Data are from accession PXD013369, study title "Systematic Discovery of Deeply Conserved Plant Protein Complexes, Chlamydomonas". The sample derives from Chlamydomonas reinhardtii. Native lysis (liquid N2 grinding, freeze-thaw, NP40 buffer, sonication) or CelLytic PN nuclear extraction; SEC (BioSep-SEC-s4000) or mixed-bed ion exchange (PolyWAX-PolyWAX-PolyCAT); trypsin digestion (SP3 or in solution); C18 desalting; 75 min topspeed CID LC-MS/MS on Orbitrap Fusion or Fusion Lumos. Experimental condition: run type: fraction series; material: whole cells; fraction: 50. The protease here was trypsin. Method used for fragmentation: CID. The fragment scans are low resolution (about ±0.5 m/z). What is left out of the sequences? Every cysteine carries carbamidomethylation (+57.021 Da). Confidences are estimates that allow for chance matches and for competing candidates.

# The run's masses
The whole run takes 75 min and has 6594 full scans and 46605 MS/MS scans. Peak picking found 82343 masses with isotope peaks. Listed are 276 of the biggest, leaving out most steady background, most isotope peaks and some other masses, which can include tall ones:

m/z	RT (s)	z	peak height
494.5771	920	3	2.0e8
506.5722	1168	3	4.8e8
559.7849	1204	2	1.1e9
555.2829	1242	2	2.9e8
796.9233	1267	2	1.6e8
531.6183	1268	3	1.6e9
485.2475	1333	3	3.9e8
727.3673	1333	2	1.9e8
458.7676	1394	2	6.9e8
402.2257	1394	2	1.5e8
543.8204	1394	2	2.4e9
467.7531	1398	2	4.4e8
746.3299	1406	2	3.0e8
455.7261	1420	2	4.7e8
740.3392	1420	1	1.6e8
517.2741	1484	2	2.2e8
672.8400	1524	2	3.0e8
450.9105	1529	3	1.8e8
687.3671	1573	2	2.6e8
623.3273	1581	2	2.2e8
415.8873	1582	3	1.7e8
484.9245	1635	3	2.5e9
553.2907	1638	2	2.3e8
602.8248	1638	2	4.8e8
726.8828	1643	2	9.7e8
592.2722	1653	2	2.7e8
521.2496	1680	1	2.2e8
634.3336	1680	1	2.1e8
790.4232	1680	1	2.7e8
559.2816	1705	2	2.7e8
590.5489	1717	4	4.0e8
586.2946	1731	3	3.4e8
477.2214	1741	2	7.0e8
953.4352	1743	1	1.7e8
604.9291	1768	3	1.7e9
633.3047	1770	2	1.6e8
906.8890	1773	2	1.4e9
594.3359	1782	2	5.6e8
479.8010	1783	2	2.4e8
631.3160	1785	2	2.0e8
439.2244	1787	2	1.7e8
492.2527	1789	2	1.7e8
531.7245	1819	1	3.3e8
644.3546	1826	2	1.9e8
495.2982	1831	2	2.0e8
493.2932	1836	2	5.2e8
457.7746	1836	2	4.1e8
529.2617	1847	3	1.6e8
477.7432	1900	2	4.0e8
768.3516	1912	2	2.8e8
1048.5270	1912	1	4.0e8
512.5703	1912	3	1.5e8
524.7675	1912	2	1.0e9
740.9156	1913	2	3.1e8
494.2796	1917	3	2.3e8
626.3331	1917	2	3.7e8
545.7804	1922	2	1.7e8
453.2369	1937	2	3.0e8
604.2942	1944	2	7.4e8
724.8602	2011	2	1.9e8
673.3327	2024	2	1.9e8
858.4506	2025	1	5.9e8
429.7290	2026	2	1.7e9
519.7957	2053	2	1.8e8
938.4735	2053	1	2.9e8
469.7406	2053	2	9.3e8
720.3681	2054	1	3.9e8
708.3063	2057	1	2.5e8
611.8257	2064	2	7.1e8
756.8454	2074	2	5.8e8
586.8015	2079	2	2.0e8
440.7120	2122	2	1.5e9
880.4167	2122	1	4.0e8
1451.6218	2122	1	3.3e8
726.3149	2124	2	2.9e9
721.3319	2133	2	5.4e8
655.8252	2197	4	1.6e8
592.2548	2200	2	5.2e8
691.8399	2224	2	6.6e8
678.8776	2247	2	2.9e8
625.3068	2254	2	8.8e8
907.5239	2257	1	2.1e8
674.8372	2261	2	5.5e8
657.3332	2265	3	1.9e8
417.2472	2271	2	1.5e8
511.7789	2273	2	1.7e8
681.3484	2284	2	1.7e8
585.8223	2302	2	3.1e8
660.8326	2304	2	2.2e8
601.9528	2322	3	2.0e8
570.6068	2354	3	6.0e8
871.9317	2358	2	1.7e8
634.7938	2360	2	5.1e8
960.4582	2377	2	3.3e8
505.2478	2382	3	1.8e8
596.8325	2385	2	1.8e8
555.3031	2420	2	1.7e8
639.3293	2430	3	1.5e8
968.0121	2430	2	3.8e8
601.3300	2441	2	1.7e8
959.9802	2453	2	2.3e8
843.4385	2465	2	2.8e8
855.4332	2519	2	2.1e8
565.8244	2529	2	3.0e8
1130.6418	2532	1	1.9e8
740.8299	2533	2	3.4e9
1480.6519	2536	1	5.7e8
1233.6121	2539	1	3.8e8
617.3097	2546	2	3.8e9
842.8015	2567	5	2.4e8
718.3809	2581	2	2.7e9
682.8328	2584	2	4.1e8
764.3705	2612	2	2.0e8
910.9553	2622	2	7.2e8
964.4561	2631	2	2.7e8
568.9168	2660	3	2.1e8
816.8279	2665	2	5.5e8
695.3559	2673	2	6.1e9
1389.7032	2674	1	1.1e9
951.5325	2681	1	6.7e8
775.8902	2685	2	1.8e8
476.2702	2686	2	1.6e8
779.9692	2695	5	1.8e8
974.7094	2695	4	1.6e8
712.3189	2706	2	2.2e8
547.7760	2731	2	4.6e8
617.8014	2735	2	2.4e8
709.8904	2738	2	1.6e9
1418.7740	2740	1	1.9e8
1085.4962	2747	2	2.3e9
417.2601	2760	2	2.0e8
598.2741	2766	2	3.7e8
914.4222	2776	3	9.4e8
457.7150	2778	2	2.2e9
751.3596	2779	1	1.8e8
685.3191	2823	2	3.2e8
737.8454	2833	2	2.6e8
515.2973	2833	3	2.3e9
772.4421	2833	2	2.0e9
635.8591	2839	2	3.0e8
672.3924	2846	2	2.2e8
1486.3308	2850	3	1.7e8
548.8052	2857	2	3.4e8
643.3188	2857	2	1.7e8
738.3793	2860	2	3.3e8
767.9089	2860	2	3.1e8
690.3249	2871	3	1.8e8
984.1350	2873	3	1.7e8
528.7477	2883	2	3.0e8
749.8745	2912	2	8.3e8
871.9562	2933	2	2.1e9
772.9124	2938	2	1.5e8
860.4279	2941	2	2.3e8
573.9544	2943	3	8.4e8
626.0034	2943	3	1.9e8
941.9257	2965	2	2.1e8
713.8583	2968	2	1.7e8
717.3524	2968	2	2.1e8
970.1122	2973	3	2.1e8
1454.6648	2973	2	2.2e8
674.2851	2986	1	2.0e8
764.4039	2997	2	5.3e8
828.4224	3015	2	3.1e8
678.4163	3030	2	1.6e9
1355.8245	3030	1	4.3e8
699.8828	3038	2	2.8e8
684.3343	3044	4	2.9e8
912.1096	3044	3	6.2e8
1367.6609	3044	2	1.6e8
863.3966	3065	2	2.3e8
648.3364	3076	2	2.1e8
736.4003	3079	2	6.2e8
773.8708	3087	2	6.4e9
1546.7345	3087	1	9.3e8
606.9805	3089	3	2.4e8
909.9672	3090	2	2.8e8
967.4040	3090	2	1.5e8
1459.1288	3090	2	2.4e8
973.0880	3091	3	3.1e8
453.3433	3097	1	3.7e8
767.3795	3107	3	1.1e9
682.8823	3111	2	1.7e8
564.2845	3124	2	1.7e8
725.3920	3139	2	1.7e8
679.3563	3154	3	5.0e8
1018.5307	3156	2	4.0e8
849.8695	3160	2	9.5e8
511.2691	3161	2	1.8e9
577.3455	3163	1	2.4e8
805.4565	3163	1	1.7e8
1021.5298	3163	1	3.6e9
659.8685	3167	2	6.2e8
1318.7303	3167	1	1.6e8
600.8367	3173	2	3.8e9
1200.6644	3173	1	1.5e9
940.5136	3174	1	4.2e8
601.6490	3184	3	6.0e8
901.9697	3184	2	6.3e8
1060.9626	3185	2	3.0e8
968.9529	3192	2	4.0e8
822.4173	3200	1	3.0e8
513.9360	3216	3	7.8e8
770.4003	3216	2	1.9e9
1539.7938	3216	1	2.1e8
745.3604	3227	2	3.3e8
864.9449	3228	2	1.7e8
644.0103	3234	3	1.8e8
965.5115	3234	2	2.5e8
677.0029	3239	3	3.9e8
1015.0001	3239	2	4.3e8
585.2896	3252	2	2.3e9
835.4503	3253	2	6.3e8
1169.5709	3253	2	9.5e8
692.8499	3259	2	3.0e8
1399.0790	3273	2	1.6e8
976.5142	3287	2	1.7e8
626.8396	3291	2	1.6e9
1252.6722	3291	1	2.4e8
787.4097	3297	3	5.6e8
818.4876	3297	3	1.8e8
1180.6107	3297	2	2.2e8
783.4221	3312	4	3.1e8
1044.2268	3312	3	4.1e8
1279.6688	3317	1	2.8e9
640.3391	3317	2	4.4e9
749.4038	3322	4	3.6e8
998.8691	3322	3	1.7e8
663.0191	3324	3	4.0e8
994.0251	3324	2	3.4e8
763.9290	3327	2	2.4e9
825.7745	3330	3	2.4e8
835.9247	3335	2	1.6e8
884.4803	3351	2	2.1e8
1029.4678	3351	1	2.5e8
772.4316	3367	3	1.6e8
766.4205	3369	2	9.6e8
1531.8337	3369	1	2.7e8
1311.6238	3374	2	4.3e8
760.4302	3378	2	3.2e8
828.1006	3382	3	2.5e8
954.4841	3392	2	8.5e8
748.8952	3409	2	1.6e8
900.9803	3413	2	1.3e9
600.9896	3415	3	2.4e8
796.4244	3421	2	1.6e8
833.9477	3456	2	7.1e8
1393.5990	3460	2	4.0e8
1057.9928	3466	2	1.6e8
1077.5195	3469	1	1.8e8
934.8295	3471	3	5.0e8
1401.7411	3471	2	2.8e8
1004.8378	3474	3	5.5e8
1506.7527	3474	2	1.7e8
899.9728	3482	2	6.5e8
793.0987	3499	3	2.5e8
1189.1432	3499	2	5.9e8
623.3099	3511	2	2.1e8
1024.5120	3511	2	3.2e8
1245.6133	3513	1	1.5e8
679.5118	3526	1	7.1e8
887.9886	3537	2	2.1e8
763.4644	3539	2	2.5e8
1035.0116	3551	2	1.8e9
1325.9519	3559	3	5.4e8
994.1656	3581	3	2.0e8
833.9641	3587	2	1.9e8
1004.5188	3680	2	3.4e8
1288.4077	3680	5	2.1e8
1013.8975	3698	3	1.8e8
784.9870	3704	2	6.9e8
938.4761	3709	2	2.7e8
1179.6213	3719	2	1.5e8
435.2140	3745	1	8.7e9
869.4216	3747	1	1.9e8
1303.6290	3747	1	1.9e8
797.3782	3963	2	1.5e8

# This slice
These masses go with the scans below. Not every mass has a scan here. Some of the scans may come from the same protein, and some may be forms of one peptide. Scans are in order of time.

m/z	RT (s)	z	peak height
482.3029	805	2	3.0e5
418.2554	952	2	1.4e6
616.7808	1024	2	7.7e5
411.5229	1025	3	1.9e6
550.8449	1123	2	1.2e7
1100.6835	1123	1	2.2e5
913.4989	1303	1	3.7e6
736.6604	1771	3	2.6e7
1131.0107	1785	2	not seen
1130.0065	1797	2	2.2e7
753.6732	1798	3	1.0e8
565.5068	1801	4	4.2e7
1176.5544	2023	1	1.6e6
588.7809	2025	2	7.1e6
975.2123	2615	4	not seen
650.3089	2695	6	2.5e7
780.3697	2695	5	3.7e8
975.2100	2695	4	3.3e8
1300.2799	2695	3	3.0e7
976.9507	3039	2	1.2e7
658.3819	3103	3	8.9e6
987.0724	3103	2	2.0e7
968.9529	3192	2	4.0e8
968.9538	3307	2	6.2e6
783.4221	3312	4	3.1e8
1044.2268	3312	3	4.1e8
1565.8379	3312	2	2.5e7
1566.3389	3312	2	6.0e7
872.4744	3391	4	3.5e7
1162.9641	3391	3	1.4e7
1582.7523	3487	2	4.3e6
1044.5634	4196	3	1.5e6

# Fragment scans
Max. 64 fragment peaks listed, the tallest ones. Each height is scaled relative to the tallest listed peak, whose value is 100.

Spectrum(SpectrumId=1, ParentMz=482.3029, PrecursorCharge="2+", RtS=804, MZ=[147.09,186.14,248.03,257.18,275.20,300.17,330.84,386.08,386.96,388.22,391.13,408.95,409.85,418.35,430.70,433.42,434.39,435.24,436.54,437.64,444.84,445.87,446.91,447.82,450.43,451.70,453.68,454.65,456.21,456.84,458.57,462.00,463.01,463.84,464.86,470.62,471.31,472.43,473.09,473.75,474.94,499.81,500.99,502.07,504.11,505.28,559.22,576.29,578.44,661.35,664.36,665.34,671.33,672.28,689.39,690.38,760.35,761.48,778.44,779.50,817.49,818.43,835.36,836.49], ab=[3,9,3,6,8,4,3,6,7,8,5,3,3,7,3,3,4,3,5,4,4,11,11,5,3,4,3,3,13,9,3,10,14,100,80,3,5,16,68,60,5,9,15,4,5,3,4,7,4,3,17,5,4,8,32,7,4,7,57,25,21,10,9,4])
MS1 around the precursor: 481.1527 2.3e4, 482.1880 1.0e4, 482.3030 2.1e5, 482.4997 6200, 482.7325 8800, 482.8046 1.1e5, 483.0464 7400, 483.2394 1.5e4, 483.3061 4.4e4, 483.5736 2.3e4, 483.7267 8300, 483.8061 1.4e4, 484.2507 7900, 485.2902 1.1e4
Top candidate: GKNYLIKK
Match probability: 99%
From: Calreticulin (Q9STD3)
Annotated peaks:
y1	147.09
b2	186.14
y2-H2O	257.18
y2	275.20
b3	300.17
y3	388.22
p-H2O^2	473.09
b5-NH3	559.22
b5	576.29
a6	661.35
y5	664.36
y5 isotope	665.34
b6-H2O	671.33
b6-NH3	672.28
b6	689.39
b6 isotope	690.38
y6-NH3	761.48
y6	778.44
y6 isotope	779.50
b7	817.49
b7 isotope	818.43

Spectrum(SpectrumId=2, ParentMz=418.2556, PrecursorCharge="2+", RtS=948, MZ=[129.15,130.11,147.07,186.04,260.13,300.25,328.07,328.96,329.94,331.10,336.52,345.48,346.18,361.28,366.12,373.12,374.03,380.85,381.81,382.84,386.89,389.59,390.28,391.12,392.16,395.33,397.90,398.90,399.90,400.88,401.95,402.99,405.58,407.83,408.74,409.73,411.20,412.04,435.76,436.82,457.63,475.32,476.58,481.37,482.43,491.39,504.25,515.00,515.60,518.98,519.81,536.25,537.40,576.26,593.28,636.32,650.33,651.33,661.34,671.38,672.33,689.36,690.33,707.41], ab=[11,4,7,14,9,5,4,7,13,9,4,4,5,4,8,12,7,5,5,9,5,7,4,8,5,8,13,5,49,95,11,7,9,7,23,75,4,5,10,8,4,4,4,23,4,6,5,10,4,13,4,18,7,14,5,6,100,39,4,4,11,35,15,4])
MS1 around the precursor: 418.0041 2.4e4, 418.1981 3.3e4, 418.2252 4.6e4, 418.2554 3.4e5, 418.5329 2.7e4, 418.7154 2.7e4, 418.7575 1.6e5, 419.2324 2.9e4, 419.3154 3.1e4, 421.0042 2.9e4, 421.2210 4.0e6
Against scan 1, this peptide measures about 128.09 Da lighter. The peaks in common include that scan's b2, b3, b5, b6 and y1. Shifted by that mass: scan 1's y3 to 260.13 (y2 here), y5 to 536.25 (y4 here), y6 to 650.33 (y5 here).
Top candidate: GKNYLIK
Match probability: 99%
From: Calreticulin (Q9STD3)
Annotated peaks:
y1	147.07
b2	186.04
y2	260.13
b3	300.25
y3	373.12
y4	536.25
y4 isotope	537.40
b5	576.26
y5	650.33
y5 isotope	651.33
a6	661.34
b6-H2O	671.38
b6-NH3	672.33
b6	689.36
b6 isotope	690.33

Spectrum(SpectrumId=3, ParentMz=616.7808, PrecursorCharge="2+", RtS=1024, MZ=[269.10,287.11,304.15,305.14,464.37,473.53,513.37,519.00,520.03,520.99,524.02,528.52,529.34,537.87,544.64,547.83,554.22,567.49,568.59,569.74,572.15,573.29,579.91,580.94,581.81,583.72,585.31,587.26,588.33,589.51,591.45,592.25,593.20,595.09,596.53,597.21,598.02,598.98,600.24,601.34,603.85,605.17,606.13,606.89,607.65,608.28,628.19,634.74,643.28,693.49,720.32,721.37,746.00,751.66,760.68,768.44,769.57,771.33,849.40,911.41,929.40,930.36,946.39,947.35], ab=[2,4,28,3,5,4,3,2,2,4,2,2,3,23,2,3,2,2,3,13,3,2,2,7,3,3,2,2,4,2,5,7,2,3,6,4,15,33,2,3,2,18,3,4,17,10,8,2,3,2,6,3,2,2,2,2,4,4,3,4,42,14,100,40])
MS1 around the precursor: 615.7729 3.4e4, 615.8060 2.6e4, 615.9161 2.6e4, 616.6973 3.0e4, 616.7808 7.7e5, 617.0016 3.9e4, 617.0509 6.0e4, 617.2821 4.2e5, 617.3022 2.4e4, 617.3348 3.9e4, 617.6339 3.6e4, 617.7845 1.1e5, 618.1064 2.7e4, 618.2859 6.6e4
Top candidate: ASKPEDWDER
Match probability: 99%
From: Calreticulin (Q9STD3)
Annotated peaks:
b3-H2O	269.10
y2	304.15
b5	513.37
y8^2	537.87
y4-H2O	587.26
y4-NH3	588.33
y4-NH3 isotope	589.51
y4	605.17
y4 isotope	606.13
p-H2O^2	607.65
b6	628.19
y5	720.32
y5 isotope	721.37
y6	849.40
b8-H2O	911.41
b8	929.40
b8 isotope	930.36
y7	946.39
y7 isotope	947.35

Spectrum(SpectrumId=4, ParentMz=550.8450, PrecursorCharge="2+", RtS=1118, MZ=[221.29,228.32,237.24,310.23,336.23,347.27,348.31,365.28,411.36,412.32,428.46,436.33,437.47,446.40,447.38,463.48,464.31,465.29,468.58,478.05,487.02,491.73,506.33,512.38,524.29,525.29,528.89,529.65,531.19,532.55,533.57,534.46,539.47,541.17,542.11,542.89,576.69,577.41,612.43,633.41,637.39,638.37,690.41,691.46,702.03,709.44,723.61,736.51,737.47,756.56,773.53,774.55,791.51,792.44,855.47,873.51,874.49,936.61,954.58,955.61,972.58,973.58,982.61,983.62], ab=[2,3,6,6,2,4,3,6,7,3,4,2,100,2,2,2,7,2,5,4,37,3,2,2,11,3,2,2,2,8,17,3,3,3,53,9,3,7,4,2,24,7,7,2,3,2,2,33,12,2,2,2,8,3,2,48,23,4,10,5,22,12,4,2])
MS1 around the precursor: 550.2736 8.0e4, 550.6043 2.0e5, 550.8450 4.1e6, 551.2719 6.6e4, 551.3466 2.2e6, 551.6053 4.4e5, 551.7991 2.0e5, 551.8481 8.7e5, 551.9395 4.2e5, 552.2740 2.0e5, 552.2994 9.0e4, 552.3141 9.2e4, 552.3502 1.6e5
Top candidate: KVHVILTYK
Match probability: 99%
From: Calreticulin (Q9STD3)
Annotated peaks:
b2	228.32
y2	310.23
b3-H2O	347.27
b3	365.28
y3	411.36
y7^2	437.47
b4	464.31
b4 isotope	465.29
y8^2	487.02
y4-H2O	506.33
y4	524.29
y4 isotope	525.29
p-H2O^2	542.11
b5	577.41
y5	637.39
y5 isotope	638.37
b6	690.41
b6 isotope	691.46
y6	736.51
y6 isotope	737.47
b7-H2O	773.53
b7	791.51
b7 isotope	792.44
y7-H2O	855.47
y7	873.51
y7 isotope	874.49
b8-H2O	936.61
b8	954.58
y8	972.58
y8 isotope	973.58

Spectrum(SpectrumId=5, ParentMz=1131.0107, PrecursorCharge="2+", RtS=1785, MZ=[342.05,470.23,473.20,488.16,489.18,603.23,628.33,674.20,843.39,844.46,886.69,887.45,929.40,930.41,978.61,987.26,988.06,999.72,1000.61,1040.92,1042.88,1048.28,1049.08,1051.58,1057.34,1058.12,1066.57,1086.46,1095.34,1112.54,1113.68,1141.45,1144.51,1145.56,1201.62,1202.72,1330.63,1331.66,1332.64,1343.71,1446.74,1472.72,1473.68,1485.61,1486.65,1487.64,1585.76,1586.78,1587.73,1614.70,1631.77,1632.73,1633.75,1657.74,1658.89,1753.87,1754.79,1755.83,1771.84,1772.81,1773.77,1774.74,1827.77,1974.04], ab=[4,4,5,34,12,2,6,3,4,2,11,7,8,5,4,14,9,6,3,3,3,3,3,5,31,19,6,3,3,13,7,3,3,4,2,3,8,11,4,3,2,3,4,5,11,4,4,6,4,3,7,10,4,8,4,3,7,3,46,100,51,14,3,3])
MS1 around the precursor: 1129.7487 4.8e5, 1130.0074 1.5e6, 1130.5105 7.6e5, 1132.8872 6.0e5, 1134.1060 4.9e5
Top candidate: ASKPEDWDEREEIADPEDK via the M+2 peak
Match probability: 99%
From: Calreticulin (Q9STD3)
Annotated peaks:
y4-H2O	470.23
y4	488.16
y4 isotope	489.18
y5	603.23
b6	628.33
y6	674.20
b15^2	886.69
b8	929.40
b8 isotope	930.41
y16^2	987.26
b18^2	1057.34
y10	1201.62
y11	1330.63
b11	1343.71
b12	1472.72
b13	1585.76
y13-NH3	1614.70
y13	1631.77
b15-H2O	1753.87
b15-NH3	1754.79
b15-NH3 isotope	1755.83
b15	1771.84

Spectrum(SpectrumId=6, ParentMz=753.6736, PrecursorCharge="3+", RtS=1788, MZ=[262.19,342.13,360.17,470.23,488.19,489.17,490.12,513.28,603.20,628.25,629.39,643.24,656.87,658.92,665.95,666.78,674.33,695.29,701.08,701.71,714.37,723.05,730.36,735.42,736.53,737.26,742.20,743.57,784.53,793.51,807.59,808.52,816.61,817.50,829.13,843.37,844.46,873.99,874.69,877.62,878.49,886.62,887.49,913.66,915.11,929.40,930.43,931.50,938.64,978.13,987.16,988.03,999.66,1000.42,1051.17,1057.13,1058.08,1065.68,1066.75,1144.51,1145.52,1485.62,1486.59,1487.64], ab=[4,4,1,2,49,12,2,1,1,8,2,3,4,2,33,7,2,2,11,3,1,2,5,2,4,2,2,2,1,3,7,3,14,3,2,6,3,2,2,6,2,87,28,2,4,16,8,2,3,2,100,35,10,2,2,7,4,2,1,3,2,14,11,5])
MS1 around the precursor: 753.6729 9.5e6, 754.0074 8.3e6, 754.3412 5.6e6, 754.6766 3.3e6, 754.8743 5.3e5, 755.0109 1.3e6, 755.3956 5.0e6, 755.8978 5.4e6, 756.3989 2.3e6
Top candidate: ASKPEDWDEREEIADPEDK
Match probability: 99%
From: Calreticulin (Q9STD3)
Annotated peaks:
y2	262.19
y4-H2O	470.23
y4	488.19
y4 isotope	489.17
b6	628.25
b6 isotope	629.39
y11-H2O^2	656.87
y11^2	665.95
y17^3	701.08
b13^2	793.51
y13^2	816.61
b14^2	829.13
y14^2	873.99
b15^2	886.62
b8	929.40
b8 isotope	930.43
y15^2	938.64
y16^2	987.16
b17^2	999.66
b18^2	1057.13

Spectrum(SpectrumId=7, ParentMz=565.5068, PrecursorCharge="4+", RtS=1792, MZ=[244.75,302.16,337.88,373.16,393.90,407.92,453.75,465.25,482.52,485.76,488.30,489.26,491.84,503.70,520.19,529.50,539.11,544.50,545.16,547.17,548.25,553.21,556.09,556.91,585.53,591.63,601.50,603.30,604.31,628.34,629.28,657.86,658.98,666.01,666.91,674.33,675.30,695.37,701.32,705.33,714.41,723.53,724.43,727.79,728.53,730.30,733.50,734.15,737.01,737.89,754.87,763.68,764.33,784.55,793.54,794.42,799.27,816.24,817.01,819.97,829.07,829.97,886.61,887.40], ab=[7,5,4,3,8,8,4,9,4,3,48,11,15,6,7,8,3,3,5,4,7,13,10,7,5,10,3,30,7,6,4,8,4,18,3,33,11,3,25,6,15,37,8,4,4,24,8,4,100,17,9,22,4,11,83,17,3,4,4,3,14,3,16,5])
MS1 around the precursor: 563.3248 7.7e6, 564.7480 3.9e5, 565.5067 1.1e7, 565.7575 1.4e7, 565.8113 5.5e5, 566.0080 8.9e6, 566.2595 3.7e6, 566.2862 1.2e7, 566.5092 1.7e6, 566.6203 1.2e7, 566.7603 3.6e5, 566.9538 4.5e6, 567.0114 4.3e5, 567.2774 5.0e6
Same neutral mass as scan 6, in a different charge state and at about the same time. Recurring here: that scan's b6, b13^2, b14^2, b15^2, y4, y11^2 and y17^3.
Top candidate: ASKPEDWDEREEIADPEDK
Match probability: 99%
From: Calreticulin (Q9STD3)
Annotated peaks:
y3-H2O	373.16
b8^2	465.25
y4	488.30
y4 isotope	489.26
b12^3	491.84
b13^3 or b9^2	529.50
b14^3	553.21
b15^3	591.63
y10^2	601.50
y5	603.30
y5 isotope	604.31
b6	628.34
y11^2	666.01
y6	674.33
y6 isotope	675.30
y17^3	701.32
y12-H2O^2	714.41
y12^2	723.53
y18^3	730.30
b12^2	737.01
b13-H2O^2	784.55
b13^2	793.54
b14^2	829.07
b15^2	886.61

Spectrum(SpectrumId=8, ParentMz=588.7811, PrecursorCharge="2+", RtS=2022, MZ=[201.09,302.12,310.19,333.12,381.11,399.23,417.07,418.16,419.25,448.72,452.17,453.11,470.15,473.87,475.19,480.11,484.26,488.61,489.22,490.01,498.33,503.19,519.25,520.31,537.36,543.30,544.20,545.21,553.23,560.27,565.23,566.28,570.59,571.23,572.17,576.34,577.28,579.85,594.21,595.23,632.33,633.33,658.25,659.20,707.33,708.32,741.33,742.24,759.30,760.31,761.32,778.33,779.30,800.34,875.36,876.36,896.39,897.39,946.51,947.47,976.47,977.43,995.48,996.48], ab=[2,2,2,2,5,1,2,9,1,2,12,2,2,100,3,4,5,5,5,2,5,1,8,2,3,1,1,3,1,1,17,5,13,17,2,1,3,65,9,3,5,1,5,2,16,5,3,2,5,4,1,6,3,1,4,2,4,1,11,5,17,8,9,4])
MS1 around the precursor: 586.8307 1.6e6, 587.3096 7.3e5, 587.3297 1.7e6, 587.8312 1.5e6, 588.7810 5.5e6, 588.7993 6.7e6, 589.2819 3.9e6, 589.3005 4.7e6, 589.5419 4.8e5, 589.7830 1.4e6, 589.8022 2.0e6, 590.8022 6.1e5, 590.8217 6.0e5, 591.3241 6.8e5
Top candidate: AETDQLTHVY
Match probability: 99%
From: Calreticulin (Q9STD3)
Annotated peaks:
y3	418.16
y3 isotope	419.25
y4	519.25
y4 isotope	520.31
b5	545.21
p-H2O^2	579.85
y5	632.33
y5 isotope	633.33
b6	658.25
b6 isotope	659.20
b7-H2O	741.33
b7	759.30
y7	875.36
y7 isotope	876.36
b8	896.39
b8 isotope	897.39
y8	976.47
b9	995.48
b9 isotope	996.48

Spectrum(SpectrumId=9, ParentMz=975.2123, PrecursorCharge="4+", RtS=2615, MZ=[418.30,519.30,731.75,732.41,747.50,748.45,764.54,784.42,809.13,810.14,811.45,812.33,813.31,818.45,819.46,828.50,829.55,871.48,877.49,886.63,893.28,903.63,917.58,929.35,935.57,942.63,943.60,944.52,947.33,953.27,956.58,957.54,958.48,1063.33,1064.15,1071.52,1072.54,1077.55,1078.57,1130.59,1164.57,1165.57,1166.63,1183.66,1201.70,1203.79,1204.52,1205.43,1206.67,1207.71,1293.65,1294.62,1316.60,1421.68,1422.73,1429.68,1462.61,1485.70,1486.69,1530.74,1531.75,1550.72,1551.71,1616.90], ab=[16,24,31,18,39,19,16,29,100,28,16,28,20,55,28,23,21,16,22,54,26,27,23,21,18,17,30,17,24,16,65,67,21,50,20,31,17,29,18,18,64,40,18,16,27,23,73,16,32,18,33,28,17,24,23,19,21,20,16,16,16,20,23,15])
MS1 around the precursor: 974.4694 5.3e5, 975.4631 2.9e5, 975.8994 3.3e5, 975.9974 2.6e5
Top candidate: ASKPEDWDEREEIADPEDKKPEGWDDIPATIADK via the M+2 peak
Match probability: 60%
From: Calreticulin (Q9STD3), if the peptide is right
Annotated peaks:
y20^3	747.50
y14^2	764.54
y22^3	809.13
y8-NH3	811.45
y8	828.50
b15^2	886.63
b8	929.35
y9	943.60
y9 isotope	944.52
y19^2	1063.33

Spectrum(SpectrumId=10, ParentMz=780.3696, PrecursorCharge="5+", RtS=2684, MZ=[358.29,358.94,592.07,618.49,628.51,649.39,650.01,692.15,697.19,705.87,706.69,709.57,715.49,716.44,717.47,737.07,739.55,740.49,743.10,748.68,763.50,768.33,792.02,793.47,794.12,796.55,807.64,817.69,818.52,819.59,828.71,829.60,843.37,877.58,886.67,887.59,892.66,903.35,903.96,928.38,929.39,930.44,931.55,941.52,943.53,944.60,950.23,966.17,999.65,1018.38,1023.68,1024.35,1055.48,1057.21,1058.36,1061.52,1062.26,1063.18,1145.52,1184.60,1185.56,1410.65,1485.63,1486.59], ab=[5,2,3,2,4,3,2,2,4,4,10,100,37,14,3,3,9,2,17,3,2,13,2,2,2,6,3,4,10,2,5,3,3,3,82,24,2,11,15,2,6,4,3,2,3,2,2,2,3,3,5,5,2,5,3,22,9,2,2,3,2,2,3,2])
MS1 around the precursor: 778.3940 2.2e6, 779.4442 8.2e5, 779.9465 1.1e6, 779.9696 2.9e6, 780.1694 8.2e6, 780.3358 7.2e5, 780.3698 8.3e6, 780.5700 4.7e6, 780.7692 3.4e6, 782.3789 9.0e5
Top candidate: ASKPEDWDEREEIADPEDKKPEGWDDIPATIADK via the M+2 peak
Match probability: 90%
From: Calreticulin (Q9STD3)
Annotated peaks:
y7^2	358.29
y6	618.49
b6	628.51
y7	715.49
y7 isotope	716.44
b12^2	737.07
b13^2	793.47
b7-H2O	796.55
b15^2	886.67
b8	929.39
b8 isotope	930.44
y9	943.53
y9 isotope	944.60
y17^2	950.23
b17^2	999.65
b18^2	1057.21
b27^3	1061.52

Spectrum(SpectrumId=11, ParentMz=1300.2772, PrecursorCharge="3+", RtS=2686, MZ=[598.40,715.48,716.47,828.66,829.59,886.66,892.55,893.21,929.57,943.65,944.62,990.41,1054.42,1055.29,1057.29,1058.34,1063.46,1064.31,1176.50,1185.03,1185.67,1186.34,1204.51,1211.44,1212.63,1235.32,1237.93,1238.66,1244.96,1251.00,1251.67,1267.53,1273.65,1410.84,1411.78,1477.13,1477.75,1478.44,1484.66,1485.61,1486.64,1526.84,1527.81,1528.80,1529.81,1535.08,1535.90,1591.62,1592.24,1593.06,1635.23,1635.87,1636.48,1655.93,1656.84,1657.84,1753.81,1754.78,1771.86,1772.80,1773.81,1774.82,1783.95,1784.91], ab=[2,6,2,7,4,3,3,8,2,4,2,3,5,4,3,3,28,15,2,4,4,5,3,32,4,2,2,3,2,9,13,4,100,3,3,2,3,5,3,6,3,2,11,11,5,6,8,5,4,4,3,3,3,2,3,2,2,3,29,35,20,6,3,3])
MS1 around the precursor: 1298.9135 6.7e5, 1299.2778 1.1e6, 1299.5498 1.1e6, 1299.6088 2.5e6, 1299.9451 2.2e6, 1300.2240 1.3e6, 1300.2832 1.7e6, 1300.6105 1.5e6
Top candidate: ASKPEDWDEREEIADPEDKKPEGWDDIPATIADK via the M+3 peak
Match probability: 90%
From: Calreticulin (Q9STD3)
Annotated peaks:
y7	715.48
y7 isotope	716.47
b15^2	886.66
y16^2	892.55
b8	929.57
y9	943.65
y9 isotope	944.62
b18^2	1057.29
y19^2	1063.46
b20^2	1185.03
b33^3	1251.00
b25^2	1477.13
y14	1527.81
y14 isotope	1528.80
y15	1655.93
b14	1656.84
b14 isotope	1657.84
b15-NH3	1754.78
b15	1771.86
y16	1783.95
y16 isotope	1784.91

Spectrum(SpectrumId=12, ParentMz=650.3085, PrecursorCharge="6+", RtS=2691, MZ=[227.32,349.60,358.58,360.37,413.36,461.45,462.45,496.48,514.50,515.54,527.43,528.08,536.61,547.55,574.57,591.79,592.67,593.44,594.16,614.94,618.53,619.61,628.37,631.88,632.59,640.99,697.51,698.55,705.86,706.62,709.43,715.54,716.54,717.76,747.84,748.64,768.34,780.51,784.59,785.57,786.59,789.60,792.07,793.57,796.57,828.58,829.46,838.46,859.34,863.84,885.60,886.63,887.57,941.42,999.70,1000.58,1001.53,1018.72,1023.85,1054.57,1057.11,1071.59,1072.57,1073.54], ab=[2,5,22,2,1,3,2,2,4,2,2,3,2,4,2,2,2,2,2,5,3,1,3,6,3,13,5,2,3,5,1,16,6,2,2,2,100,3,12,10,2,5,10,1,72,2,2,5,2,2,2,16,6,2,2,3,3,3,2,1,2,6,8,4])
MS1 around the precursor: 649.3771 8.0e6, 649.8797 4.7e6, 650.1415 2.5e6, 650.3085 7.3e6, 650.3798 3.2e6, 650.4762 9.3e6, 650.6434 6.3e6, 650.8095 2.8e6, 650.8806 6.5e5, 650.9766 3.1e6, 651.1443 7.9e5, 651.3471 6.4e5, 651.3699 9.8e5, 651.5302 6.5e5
Top candidate: ASKPEDWDEREEIADPEDKKPEGWDDIPATIADK via the M+1 peak
Match probability: 90%
From: Calreticulin (Q9STD3)
Annotated peaks:
y7^2	358.58
y6	618.53
y6 isotope	619.61
b6	628.37
y7	715.54
y7 isotope	716.54
b13-H2O^2 or b20-H2O^3	784.59
b7-H2O	796.57
b15^2	886.63
b17^2	999.70
b18^2	1057.11

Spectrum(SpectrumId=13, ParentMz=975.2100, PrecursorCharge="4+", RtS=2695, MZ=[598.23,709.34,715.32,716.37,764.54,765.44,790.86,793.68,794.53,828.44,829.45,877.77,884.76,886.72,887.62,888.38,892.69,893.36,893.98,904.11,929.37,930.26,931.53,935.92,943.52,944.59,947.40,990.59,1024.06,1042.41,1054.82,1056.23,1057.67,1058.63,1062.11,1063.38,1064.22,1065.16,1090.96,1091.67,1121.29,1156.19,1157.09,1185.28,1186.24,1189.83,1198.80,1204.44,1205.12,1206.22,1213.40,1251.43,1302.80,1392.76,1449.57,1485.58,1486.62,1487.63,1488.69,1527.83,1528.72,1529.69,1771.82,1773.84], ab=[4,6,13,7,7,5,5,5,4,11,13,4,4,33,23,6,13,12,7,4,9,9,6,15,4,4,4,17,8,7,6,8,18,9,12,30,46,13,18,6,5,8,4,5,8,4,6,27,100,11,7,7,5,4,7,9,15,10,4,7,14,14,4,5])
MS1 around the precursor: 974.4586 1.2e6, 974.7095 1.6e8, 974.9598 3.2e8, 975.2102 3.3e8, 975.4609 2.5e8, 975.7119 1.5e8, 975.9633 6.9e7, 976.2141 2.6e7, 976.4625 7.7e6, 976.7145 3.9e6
Top candidate: ASKPEDWDEREEIADPEDKKPEGWDDIPATIADK via the M+2 peak
Match probability: 90%
From: Calreticulin (Q9STD3)
Annotated peaks:
y7	715.32
y7 isotope	716.37
y14^2	764.54
y8	828.44
b15^2	886.72
y16^2	892.69
b8	929.37
y9	943.52
b17-H2O^2	990.59
y19^2	1063.38
y21^2	1156.19
b20^2	1185.28
y14	1527.83
b15	1771.82

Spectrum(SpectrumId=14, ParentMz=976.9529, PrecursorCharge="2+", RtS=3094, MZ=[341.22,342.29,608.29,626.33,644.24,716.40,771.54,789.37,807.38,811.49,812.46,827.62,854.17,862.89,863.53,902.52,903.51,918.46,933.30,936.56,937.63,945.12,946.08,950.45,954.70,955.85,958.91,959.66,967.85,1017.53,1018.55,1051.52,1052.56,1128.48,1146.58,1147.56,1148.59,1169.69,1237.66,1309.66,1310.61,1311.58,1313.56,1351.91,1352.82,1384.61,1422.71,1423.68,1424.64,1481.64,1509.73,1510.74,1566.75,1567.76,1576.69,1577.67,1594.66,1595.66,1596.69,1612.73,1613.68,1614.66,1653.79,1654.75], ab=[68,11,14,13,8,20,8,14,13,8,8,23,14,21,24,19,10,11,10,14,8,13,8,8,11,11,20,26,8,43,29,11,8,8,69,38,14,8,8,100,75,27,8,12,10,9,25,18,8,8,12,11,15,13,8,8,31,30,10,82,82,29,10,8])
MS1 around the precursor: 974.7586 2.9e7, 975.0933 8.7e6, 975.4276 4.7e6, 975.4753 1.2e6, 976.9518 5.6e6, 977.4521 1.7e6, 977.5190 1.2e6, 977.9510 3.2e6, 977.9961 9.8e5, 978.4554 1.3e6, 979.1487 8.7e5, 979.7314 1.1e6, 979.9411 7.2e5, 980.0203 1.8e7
Top candidate: EVASGSLYEDWDM(ox)LPPK
Match probability: 99%
From: Calreticulin (Q9STD3)
Annotated peaks:
y3	341.22
b7-H2O	626.33
b7	644.24
y6	716.40
b8-H2O	789.37
b8	807.38
y14^2	827.62
y15^2	862.89
y7	902.52
y7 isotope	903.51
b9-H2O	918.46
b9	936.56
b9 isotope	937.63
p-H2O^2	967.85
y8	1017.53
y8 isotope	1018.55
b10	1051.52
b10 isotope	1052.56
y9-H2O	1128.48
y9	1146.58
y9 isotope	1147.56
b11	1237.66
y10	1309.66
y10 isotope	1310.61
y11	1422.71
y11 isotope	1423.68
b13-H2O	1481.64
y12	1509.73
y12 isotope	1510.74
y13	1566.75
y13 isotope	1567.76
b14-H2O	1594.66
b14-H2O isotope	1595.66
b14	1612.73
b14 isotope	1613.68
y14	1653.79
y14 isotope	1654.75

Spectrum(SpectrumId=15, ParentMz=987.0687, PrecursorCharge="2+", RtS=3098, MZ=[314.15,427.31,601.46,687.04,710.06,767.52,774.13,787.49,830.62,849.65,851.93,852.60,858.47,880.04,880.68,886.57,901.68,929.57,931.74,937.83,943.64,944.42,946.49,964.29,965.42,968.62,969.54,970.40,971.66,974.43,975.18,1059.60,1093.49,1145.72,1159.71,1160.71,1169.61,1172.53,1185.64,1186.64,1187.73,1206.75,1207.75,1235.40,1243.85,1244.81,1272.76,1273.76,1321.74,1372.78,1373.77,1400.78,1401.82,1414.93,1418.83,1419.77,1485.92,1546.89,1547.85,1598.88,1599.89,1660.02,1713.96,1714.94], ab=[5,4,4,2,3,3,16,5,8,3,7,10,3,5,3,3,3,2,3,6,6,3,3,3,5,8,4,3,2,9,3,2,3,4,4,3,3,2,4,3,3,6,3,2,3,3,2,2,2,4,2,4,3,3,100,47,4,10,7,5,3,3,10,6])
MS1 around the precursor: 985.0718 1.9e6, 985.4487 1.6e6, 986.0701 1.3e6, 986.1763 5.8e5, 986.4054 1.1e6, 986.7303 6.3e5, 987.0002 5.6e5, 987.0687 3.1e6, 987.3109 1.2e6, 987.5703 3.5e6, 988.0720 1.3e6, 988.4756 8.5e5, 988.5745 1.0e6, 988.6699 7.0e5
Top candidate: TLVIKPDNTYQVLIDLK
Match probability: 99%
From: Calreticulin (Q9STD3)
Annotated peaks:
b3	314.15
b4	427.31
y5	601.46
y12^2	710.06
b7	767.52
y13^2	774.13
y14^2	830.62
y15^2	880.04
b10	1145.72
y10	1206.75
y10 isotope	1207.75
b11	1273.76
y11	1321.74
b12	1372.78
b12 isotope	1373.77
y12-H2O	1400.78
y12	1418.83
y12 isotope	1419.77
b13	1485.92
y13	1546.89
y13 isotope	1547.85
b14	1598.88
b14 isotope	1599.89
y14	1660.02
b15	1713.96
b15 isotope	1714.94

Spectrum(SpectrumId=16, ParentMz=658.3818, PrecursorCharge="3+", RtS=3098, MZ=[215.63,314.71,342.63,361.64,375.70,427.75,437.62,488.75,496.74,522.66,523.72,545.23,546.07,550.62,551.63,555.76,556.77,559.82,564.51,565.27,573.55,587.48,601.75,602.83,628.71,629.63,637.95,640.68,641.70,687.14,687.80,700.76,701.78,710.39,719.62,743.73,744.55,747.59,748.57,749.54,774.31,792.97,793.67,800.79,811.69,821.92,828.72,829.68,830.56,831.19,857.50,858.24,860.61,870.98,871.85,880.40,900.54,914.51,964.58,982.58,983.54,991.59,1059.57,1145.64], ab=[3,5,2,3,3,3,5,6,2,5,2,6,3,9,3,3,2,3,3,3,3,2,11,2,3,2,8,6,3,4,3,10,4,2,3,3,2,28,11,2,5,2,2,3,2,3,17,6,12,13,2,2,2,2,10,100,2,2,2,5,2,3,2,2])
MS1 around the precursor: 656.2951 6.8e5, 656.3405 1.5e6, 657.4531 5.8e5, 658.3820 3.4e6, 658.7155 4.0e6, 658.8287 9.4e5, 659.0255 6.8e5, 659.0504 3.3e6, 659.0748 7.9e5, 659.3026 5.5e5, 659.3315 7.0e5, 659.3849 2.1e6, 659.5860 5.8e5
The same neutral mass as scan 15, in a different charge state and at about the same time. Recurring here: scan 15's b4, y5, y13^2, y14^2 and y15^2.
Top candidate: TLVIKPDNTYQVLIDLK
Match probability: 99%
From: Calreticulin (Q9STD3)
Annotated peaks:
b4	427.75
b5	555.76
b10^2	573.55
y5	601.75
y5 isotope	602.83
b12^2	687.14
y6	700.76
y6 isotope	701.78
b13^2	743.73
y13^2	774.31
y7	828.72
y7 isotope	829.68
y14^2	830.56
y15^2	880.40

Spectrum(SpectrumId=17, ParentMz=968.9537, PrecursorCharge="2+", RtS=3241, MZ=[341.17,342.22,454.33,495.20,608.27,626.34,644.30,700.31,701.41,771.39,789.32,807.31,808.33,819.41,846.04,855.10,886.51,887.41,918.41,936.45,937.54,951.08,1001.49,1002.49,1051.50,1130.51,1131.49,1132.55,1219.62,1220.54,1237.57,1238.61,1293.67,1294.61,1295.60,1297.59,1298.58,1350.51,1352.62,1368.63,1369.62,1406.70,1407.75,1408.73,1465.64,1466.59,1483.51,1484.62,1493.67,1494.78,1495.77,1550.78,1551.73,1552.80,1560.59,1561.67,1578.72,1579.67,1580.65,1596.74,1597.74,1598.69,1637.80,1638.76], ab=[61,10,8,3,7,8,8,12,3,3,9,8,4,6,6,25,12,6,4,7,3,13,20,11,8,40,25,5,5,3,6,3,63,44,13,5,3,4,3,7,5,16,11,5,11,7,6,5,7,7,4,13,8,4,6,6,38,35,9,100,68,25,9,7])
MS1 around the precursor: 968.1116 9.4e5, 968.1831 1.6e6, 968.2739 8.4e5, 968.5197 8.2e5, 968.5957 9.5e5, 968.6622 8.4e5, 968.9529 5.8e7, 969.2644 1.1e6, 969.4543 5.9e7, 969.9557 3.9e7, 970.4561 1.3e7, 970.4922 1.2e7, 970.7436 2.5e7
Relative to scan 14, the neutral mass is about 16.00 Da lighter. The peaks in common include scan 14's b7, b8, b9, b10, b11 and y3. Shifted by that mass: that scan's b14 to 1596.74, y6 to 700.31, y7 to 886.51, y8 to 1001.49, y9 to 1130.51.
Top candidate: EVASGSLYEDWDMLPPK
Match probability: 99%
From: Calreticulin (Q9STD3)
Annotated peaks:
y3	341.17
y4	454.33
b7-H2O	626.34
b7	644.30
y6	700.31
y6 isotope	701.41
b8-H2O	789.32
b8	807.31
b8 isotope	808.33
y14^2	819.41
y15^2	855.10
y7	886.51
y7 isotope	887.41
b9-H2O	918.41
b9	936.45
b9 isotope	937.54
y8	1001.49
y8 isotope	1002.49
b10	1051.50
y9	1130.51
y9 isotope	1131.49
b11-H2O	1219.62
b11-H2O isotope	1220.54
b11	1237.57
b11 isotope	1238.61
y10	1293.67
y10 isotope	1294.61
b12	1352.62
y11	1406.70
y11 isotope	1407.75
b13-H2O	1465.64
b13-H2O isotope	1466.59
b13	1483.51
b13 isotope	1484.62
y12	1493.67
y12 isotope	1494.78
y13	1550.78
y13 isotope	1551.73
b14-H2O	1578.72
b14-H2O isotope	1579.67
b14	1596.74
b14 isotope	1597.74
y14	1637.80
y14 isotope	1638.76

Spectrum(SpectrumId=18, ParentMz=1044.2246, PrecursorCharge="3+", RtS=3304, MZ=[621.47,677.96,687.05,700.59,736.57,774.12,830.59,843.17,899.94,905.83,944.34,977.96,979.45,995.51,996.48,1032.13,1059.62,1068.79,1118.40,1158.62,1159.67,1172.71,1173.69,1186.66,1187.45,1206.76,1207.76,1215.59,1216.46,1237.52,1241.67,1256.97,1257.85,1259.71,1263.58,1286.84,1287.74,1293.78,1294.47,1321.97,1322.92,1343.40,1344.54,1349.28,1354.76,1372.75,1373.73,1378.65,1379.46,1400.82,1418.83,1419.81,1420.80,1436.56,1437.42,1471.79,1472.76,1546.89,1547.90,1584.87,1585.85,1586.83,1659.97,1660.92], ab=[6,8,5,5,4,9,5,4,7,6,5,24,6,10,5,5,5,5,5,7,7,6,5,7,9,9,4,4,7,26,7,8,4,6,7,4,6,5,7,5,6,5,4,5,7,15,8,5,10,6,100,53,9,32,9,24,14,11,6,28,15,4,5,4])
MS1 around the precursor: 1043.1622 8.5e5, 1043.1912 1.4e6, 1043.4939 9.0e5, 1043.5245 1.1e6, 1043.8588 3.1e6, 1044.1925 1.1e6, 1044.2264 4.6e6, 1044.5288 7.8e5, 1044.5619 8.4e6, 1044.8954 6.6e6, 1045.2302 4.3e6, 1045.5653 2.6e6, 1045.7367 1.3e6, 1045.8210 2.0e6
Compared with scan 16, this peptide measures about 1157.53 Da heavier. Recurring here: scan 16's y6, y13^2 and y14^2. Moved by the same mass: that scan's b4 to 1584.87 (b14 here).
Top candidate: AETDQLTHVYTLVIKPDNTYQVLIDLK
Match probability: 99%
From: Calreticulin (Q9STD3)
Annotated peaks:
b12-H2O^2	677.96
b12^2	687.05
y6	700.59
b13^2	736.57
y13^2	774.12
y14^2	830.59
y25^3 or y17-H2O^2	977.96
b9	995.51
b9 isotope	996.48
y18^2	1068.79
y19^2	1118.40
b10	1158.62
y20^2	1186.66
y10	1206.76
y10 isotope	1207.76
y21^2	1237.52
b11-H2O	1241.67
b22-H2O^2	1256.97
b11	1259.71
y22^2	1293.78
b12-H2O	1354.76
b12	1372.75
b12 isotope	1373.73
y12-H2O	1400.82
y12	1418.83
y12 isotope	1419.81
b25^2	1436.56
b13	1471.79
b13 isotope	1472.76
y13	1546.89
y13 isotope	1547.90
b14	1584.87
b14 isotope	1585.85
y14	1659.97
y14 isotope	1660.92

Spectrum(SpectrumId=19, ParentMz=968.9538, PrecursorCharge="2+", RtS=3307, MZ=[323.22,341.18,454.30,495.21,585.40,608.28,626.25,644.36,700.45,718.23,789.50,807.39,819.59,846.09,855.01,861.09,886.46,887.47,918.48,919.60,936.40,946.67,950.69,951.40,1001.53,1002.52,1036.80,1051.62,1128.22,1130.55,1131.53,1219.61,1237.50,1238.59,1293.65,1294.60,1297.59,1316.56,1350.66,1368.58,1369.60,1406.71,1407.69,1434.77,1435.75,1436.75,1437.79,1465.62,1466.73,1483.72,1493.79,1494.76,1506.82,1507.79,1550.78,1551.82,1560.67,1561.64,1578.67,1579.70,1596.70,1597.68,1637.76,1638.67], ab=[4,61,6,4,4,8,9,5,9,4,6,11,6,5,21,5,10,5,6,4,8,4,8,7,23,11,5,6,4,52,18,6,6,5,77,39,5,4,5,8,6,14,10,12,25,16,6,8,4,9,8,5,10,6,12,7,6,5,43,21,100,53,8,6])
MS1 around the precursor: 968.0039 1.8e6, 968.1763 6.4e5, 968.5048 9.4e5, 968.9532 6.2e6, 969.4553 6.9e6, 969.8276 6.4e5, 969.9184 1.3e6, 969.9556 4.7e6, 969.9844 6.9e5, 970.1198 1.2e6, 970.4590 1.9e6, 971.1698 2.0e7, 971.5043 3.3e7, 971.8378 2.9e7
Same precursor as scan 17. Shared peaks include scan 17's y9, y10, y11, y12, y13, y14, y14^2 and y15^2.
Top candidate: EVASGSLYEDWDMLPPK
Match probability: 99%
From: Calreticulin (Q9STD3)
Annotated peaks:
y3-H2O	323.22
y3	341.18
y4	454.30
y5	585.40
b7-H2O	626.25
b7	644.36
y6	700.45
b8-H2O	789.50
b8	807.39
y14^2	819.59
y15^2	855.01
y7	886.46
y7 isotope	887.47
b9-H2O	918.48
b9-H2O isotope	919.60
b9	936.40
y8	1001.53
y8 isotope	1002.52
b10	1051.62
y9	1130.55
y9 isotope	1131.53
b11-H2O	1219.61
b11	1237.50
b11 isotope	1238.59
y10	1293.65
y10 isotope	1294.60
y11	1406.71
y11 isotope	1407.69
b13-H2O	1465.62
b13-H2O isotope	1466.73
b13	1483.72
y12	1493.79
y12 isotope	1494.76
y13	1550.78
y13 isotope	1551.82
b14-H2O	1578.67
b14-H2O isotope	1579.70
b14	1596.70
b14 isotope	1597.68
y14	1637.76
y14 isotope	1638.67

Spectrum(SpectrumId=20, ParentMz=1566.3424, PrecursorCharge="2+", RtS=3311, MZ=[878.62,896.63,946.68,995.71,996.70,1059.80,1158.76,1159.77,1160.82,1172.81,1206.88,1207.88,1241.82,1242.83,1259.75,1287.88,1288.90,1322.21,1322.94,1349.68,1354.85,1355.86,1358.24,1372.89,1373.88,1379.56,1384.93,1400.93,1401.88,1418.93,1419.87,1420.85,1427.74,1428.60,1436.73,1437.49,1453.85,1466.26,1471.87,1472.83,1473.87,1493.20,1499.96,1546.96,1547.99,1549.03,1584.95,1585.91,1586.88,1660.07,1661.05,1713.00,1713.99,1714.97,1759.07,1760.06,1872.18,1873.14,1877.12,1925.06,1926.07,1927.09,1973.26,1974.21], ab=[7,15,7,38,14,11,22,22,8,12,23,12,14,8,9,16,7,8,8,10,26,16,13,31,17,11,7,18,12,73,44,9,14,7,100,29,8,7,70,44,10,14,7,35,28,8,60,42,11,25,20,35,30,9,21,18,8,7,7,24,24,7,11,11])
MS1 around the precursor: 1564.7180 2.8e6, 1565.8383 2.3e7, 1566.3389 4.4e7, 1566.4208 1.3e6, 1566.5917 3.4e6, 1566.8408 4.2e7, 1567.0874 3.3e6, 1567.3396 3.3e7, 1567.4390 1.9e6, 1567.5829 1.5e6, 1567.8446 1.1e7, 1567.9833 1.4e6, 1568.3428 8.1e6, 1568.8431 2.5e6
Top candidate: AETDQLTHVYTLVIKPDNTYQVLIDLK via the M+1 peak
Match probability: 85%
Next best: AETDQLTHVYTLVIKPDNTYQ(deam)VLIDLK, probability 5%; AETDQLTHVYTLVIKPDN(deam)TYQVLIDLK, probability 5%
The 1 Da shift has two readings: isotope or deamidation.
From: Calreticulin (Q9STD3)
Annotated peaks (best match):
b8-H2O	878.62
b8	896.63
b9	995.71
b9 isotope	996.70
b10	1158.76
y10	1206.88
y10 isotope	1207.88
b11-H2O	1241.82
b11	1259.75
b12-H2O	1354.85
b12	1372.89
b12 isotope	1373.88
y12-H2O	1400.93
y12-H2O isotope	1401.88
y12	1418.93
y12 isotope	1419.87
b25^2	1436.73
b13-H2O	1453.85
y25^2	1466.26
b13	1471.87
b13 isotope	1472.83
b26^2	1493.20
y13	1546.96
y13 isotope	1547.99
b14	1584.95
b14 isotope	1585.91
y14	1660.07
y14 isotope	1661.05
b15	1713.00
b15 isotope	1713.99
y15	1759.07
y15 isotope	1760.06
y16	1872.18
y16 isotope	1873.14
b17	1925.06
b17 isotope	1926.07
y17	1973.26
y17 isotope	1974.21

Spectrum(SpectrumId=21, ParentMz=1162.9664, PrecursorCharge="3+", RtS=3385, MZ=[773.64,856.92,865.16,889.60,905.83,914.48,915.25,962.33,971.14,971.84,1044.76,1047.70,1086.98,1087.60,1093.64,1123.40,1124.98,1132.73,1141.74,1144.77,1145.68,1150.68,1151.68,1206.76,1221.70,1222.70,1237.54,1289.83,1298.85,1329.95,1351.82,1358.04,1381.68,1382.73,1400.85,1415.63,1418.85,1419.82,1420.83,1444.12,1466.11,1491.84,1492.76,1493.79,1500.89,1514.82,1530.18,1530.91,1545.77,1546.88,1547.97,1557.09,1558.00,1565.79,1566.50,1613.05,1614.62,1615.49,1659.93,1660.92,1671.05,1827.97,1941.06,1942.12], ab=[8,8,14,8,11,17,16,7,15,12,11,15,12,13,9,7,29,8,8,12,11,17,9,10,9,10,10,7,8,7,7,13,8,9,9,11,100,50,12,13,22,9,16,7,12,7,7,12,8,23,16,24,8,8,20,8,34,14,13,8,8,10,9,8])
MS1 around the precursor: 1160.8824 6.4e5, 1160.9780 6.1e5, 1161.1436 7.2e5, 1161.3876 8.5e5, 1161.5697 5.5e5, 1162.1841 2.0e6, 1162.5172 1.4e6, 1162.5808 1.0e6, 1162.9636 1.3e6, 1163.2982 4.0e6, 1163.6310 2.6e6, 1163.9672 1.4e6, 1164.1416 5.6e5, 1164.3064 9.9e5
Against scan 18, this peptide measures about 356.23 Da heavier. Recurring here: scan 18's y10, y12, y13, y14 and y21^2. Moved by the same mass, divided by the ion's charge: that scan's b9 to 1351.82 (b12 here), b10 to 1514.82 (b13 here), b12^2 to 865.16 (b15^2 here), b13 to 1827.97 (b16 here), b13^2 to 914.48 (b16^2 here).
Top candidate: DIKAETDQLTHVYTLVIKPDNTYQVLIDLK
Match probability: 99%
From: Calreticulin (Q9STD3)
Annotated peaks:
b15^2	865.16
b16^2	914.48
b17^2	971.14
y29^3	1124.98
y10	1206.76
y21^2	1237.54
b12	1351.82
y23^2	1358.04
y12-H2O	1400.85
y24^2	1415.63
y12	1418.85
y12 isotope	1419.82
b25^2	1444.12
y25^2	1466.11
b13	1514.82
y26^2	1530.18
y13	1546.88
y13 isotope	1547.97
b27^2 or y27-H2O^2	1557.09
y27^2	1565.79
b28^2	1614.62
y14	1659.93
y14 isotope	1660.92
b29^2	1671.05
b16	1827.97
b17	1941.06
b17 isotope	1942.12

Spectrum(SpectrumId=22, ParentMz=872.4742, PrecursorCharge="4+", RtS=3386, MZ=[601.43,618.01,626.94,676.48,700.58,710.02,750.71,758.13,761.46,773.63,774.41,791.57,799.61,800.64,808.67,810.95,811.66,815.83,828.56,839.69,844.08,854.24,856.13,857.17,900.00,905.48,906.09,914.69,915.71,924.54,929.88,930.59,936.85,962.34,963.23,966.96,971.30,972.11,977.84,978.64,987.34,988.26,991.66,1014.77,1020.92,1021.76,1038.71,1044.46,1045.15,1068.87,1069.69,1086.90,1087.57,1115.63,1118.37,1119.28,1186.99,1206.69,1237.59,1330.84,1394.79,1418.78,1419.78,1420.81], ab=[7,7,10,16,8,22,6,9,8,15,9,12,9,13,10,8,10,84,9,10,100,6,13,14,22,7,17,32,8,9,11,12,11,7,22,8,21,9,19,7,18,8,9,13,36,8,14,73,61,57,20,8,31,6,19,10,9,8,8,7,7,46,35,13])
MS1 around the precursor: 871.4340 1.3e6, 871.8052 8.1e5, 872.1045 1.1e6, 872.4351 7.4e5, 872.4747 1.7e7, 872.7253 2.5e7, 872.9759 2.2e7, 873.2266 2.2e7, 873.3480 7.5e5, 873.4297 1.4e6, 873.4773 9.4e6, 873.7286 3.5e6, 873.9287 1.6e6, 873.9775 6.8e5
Same neutral mass as scan 21, at another charge and at about the same time. The peaks in common include that scan's b16^2, b17^2, y10, y12 and y21^2.
Top candidate: DIKAETDQLTHVYTLVIKPDNTYQVLIDLK
Match probability: 99%
From: Calreticulin (Q9STD3)
Annotated peaks:
y5	601.43
b11^2	626.94
b12^2	676.48
y6	700.58
y12^2	710.02
b13^2	758.13
y20^3	791.57
b14^2	808.67
y7	828.56
b15-H2O^2	856.13
b16^2	914.69
y16^2	936.85
b17^2	971.30
y17^2	987.34
y8	991.66
y26^3	1020.92
y27^3	1044.46
y18^2	1068.87
b10	1115.63
y19^2	1118.37
y20^2	1186.99
y10	1206.69
y21^2	1237.59
y12	1418.78
y12 isotope	1419.78

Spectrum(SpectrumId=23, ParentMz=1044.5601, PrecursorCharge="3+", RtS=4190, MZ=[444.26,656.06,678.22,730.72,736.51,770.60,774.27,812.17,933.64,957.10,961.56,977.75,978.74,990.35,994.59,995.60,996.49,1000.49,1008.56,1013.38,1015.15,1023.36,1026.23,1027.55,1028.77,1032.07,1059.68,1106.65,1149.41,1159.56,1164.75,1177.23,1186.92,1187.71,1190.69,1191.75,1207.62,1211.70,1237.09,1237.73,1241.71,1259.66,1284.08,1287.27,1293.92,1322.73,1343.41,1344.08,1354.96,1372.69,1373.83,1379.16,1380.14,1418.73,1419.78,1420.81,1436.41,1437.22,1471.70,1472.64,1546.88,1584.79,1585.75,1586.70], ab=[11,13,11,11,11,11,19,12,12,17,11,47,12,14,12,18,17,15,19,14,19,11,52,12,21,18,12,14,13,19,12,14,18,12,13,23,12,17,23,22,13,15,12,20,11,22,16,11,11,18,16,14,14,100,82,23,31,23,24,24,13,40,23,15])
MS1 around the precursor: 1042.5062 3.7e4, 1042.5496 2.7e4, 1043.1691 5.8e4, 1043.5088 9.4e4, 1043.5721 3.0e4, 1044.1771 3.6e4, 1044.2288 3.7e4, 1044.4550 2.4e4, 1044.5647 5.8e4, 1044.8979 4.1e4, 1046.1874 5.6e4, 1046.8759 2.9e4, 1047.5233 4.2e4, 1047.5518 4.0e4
Top candidate: AETDQLTHVYTLVIKPDNTYQVLIDLK via the M+1 peak
Match probability: 35%
Next best: AETDQLTHVYTLVIKPDN(deam)TYQVLIDLK, probability 25%; AETDQLTHVYTLVIKPDNTYQ(deam)VLIDLK, probability 20%
From: Calreticulin (Q9STD3)
Annotated peaks (best match):
b13^2	736.51
y25^3	977.75
b9 or b26^3	995.60
y18-H2O^2	1059.68
y20^2	1186.92
y21^2	1237.09
b11	1259.66
y22^2	1293.92
b12	1372.69
b12 isotope	1373.83
y12	1418.73
y12 isotope	1419.78
b25^2	1436.41
b13	1471.70
b13 isotope	1472.64
y13	1546.88
b14	1584.79
b14 isotope	1585.75

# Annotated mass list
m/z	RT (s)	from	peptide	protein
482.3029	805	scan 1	GKNYLIKK	Calreticulin (Q9STD3)
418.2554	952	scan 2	GKNYLIK	Calreticulin (Q9STD3)
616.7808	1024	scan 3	ASKPEDWDER	Calreticulin (Q9STD3)
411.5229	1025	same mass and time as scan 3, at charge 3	ASKPEDWDER	Calreticulin (Q9STD3)
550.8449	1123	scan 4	KVHVILTYK	Calreticulin (Q9STD3)
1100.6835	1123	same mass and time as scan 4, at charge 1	KVHVILTYK	Calreticulin (Q9STD3)
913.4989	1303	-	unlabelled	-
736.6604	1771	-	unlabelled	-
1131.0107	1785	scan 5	ASKPEDWDEREEIADPEDK via the M+2 peak	Calreticulin (Q9STD3)
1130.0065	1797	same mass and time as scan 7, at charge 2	ASKPEDWDEREEIADPEDK	Calreticulin (Q9STD3)
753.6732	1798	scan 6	ASKPEDWDEREEIADPEDK	Calreticulin (Q9STD3)
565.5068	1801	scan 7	ASKPEDWDEREEIADPEDK	Calreticulin (Q9STD3)
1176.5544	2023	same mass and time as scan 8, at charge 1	AETDQLTHVY	Calreticulin (Q9STD3)
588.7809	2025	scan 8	AETDQLTHVY	Calreticulin (Q9STD3)
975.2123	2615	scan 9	ASKPEDWDEREEIADPEDKKPEGWDDIPATIADK via the M+2 peak (uncertain)	Calreticulin (Q9STD3), if the peptide is right
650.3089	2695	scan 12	ASKPEDWDEREEIADPEDKKPEGWDDIPATIADK via the M+1 peak	Calreticulin (Q9STD3)
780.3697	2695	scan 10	ASKPEDWDEREEIADPEDKKPEGWDDIPATIADK via the M+2 peak	Calreticulin (Q9STD3)
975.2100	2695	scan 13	ASKPEDWDEREEIADPEDKKPEGWDDIPATIADK via the M+2 peak	Calreticulin (Q9STD3)
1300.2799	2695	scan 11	ASKPEDWDEREEIADPEDKKPEGWDDIPATIADK via the M+3 peak	Calreticulin (Q9STD3)
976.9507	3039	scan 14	EVASGSLYEDWDM(ox)LPPK	Calreticulin (Q9STD3)
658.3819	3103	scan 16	TLVIKPDNTYQVLIDLK	Calreticulin (Q9STD3)
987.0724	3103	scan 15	TLVIKPDNTYQVLIDLK	Calreticulin (Q9STD3)
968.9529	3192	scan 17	EVASGSLYEDWDMLPPK	Calreticulin (Q9STD3)
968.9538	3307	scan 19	EVASGSLYEDWDMLPPK	Calreticulin (Q9STD3)
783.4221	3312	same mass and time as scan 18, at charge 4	AETDQLTHVYTLVIKPDNTYQVLIDLK	Calreticulin (Q9STD3)
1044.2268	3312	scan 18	AETDQLTHVYTLVIKPDNTYQVLIDLK	Calreticulin (Q9STD3)
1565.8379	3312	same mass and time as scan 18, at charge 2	AETDQLTHVYTLVIKPDNTYQVLIDLK	Calreticulin (Q9STD3)
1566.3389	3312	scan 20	AETDQLTHVYTLVIKPDNTYQVLIDLK via the M+1 peak	Calreticulin (Q9STD3)
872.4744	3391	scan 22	DIKAETDQLTHVYTLVIKPDNTYQVLIDLK	Calreticulin (Q9STD3)
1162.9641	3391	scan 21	DIKAETDQLTHVYTLVIKPDNTYQVLIDLK	Calreticulin (Q9STD3)
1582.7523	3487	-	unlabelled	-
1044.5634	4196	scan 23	AETDQLTHVYTLVIKPDNTYQVLIDLK via the M+1 peak (modification uncertain)	Calreticulin (Q9STD3)

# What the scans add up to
- Scans 1, 2, 3, 4, 5, 6, 7, 8, 10, 11, 12, 13, 14, 15, 16, 17, 18, 19, 20, 21, 22 and 23: 11 peptides of Calreticulin (Q9STD3). These scans cover residues 146-209 and 216-249 of its 420 residues. Scan 9 may belong here too.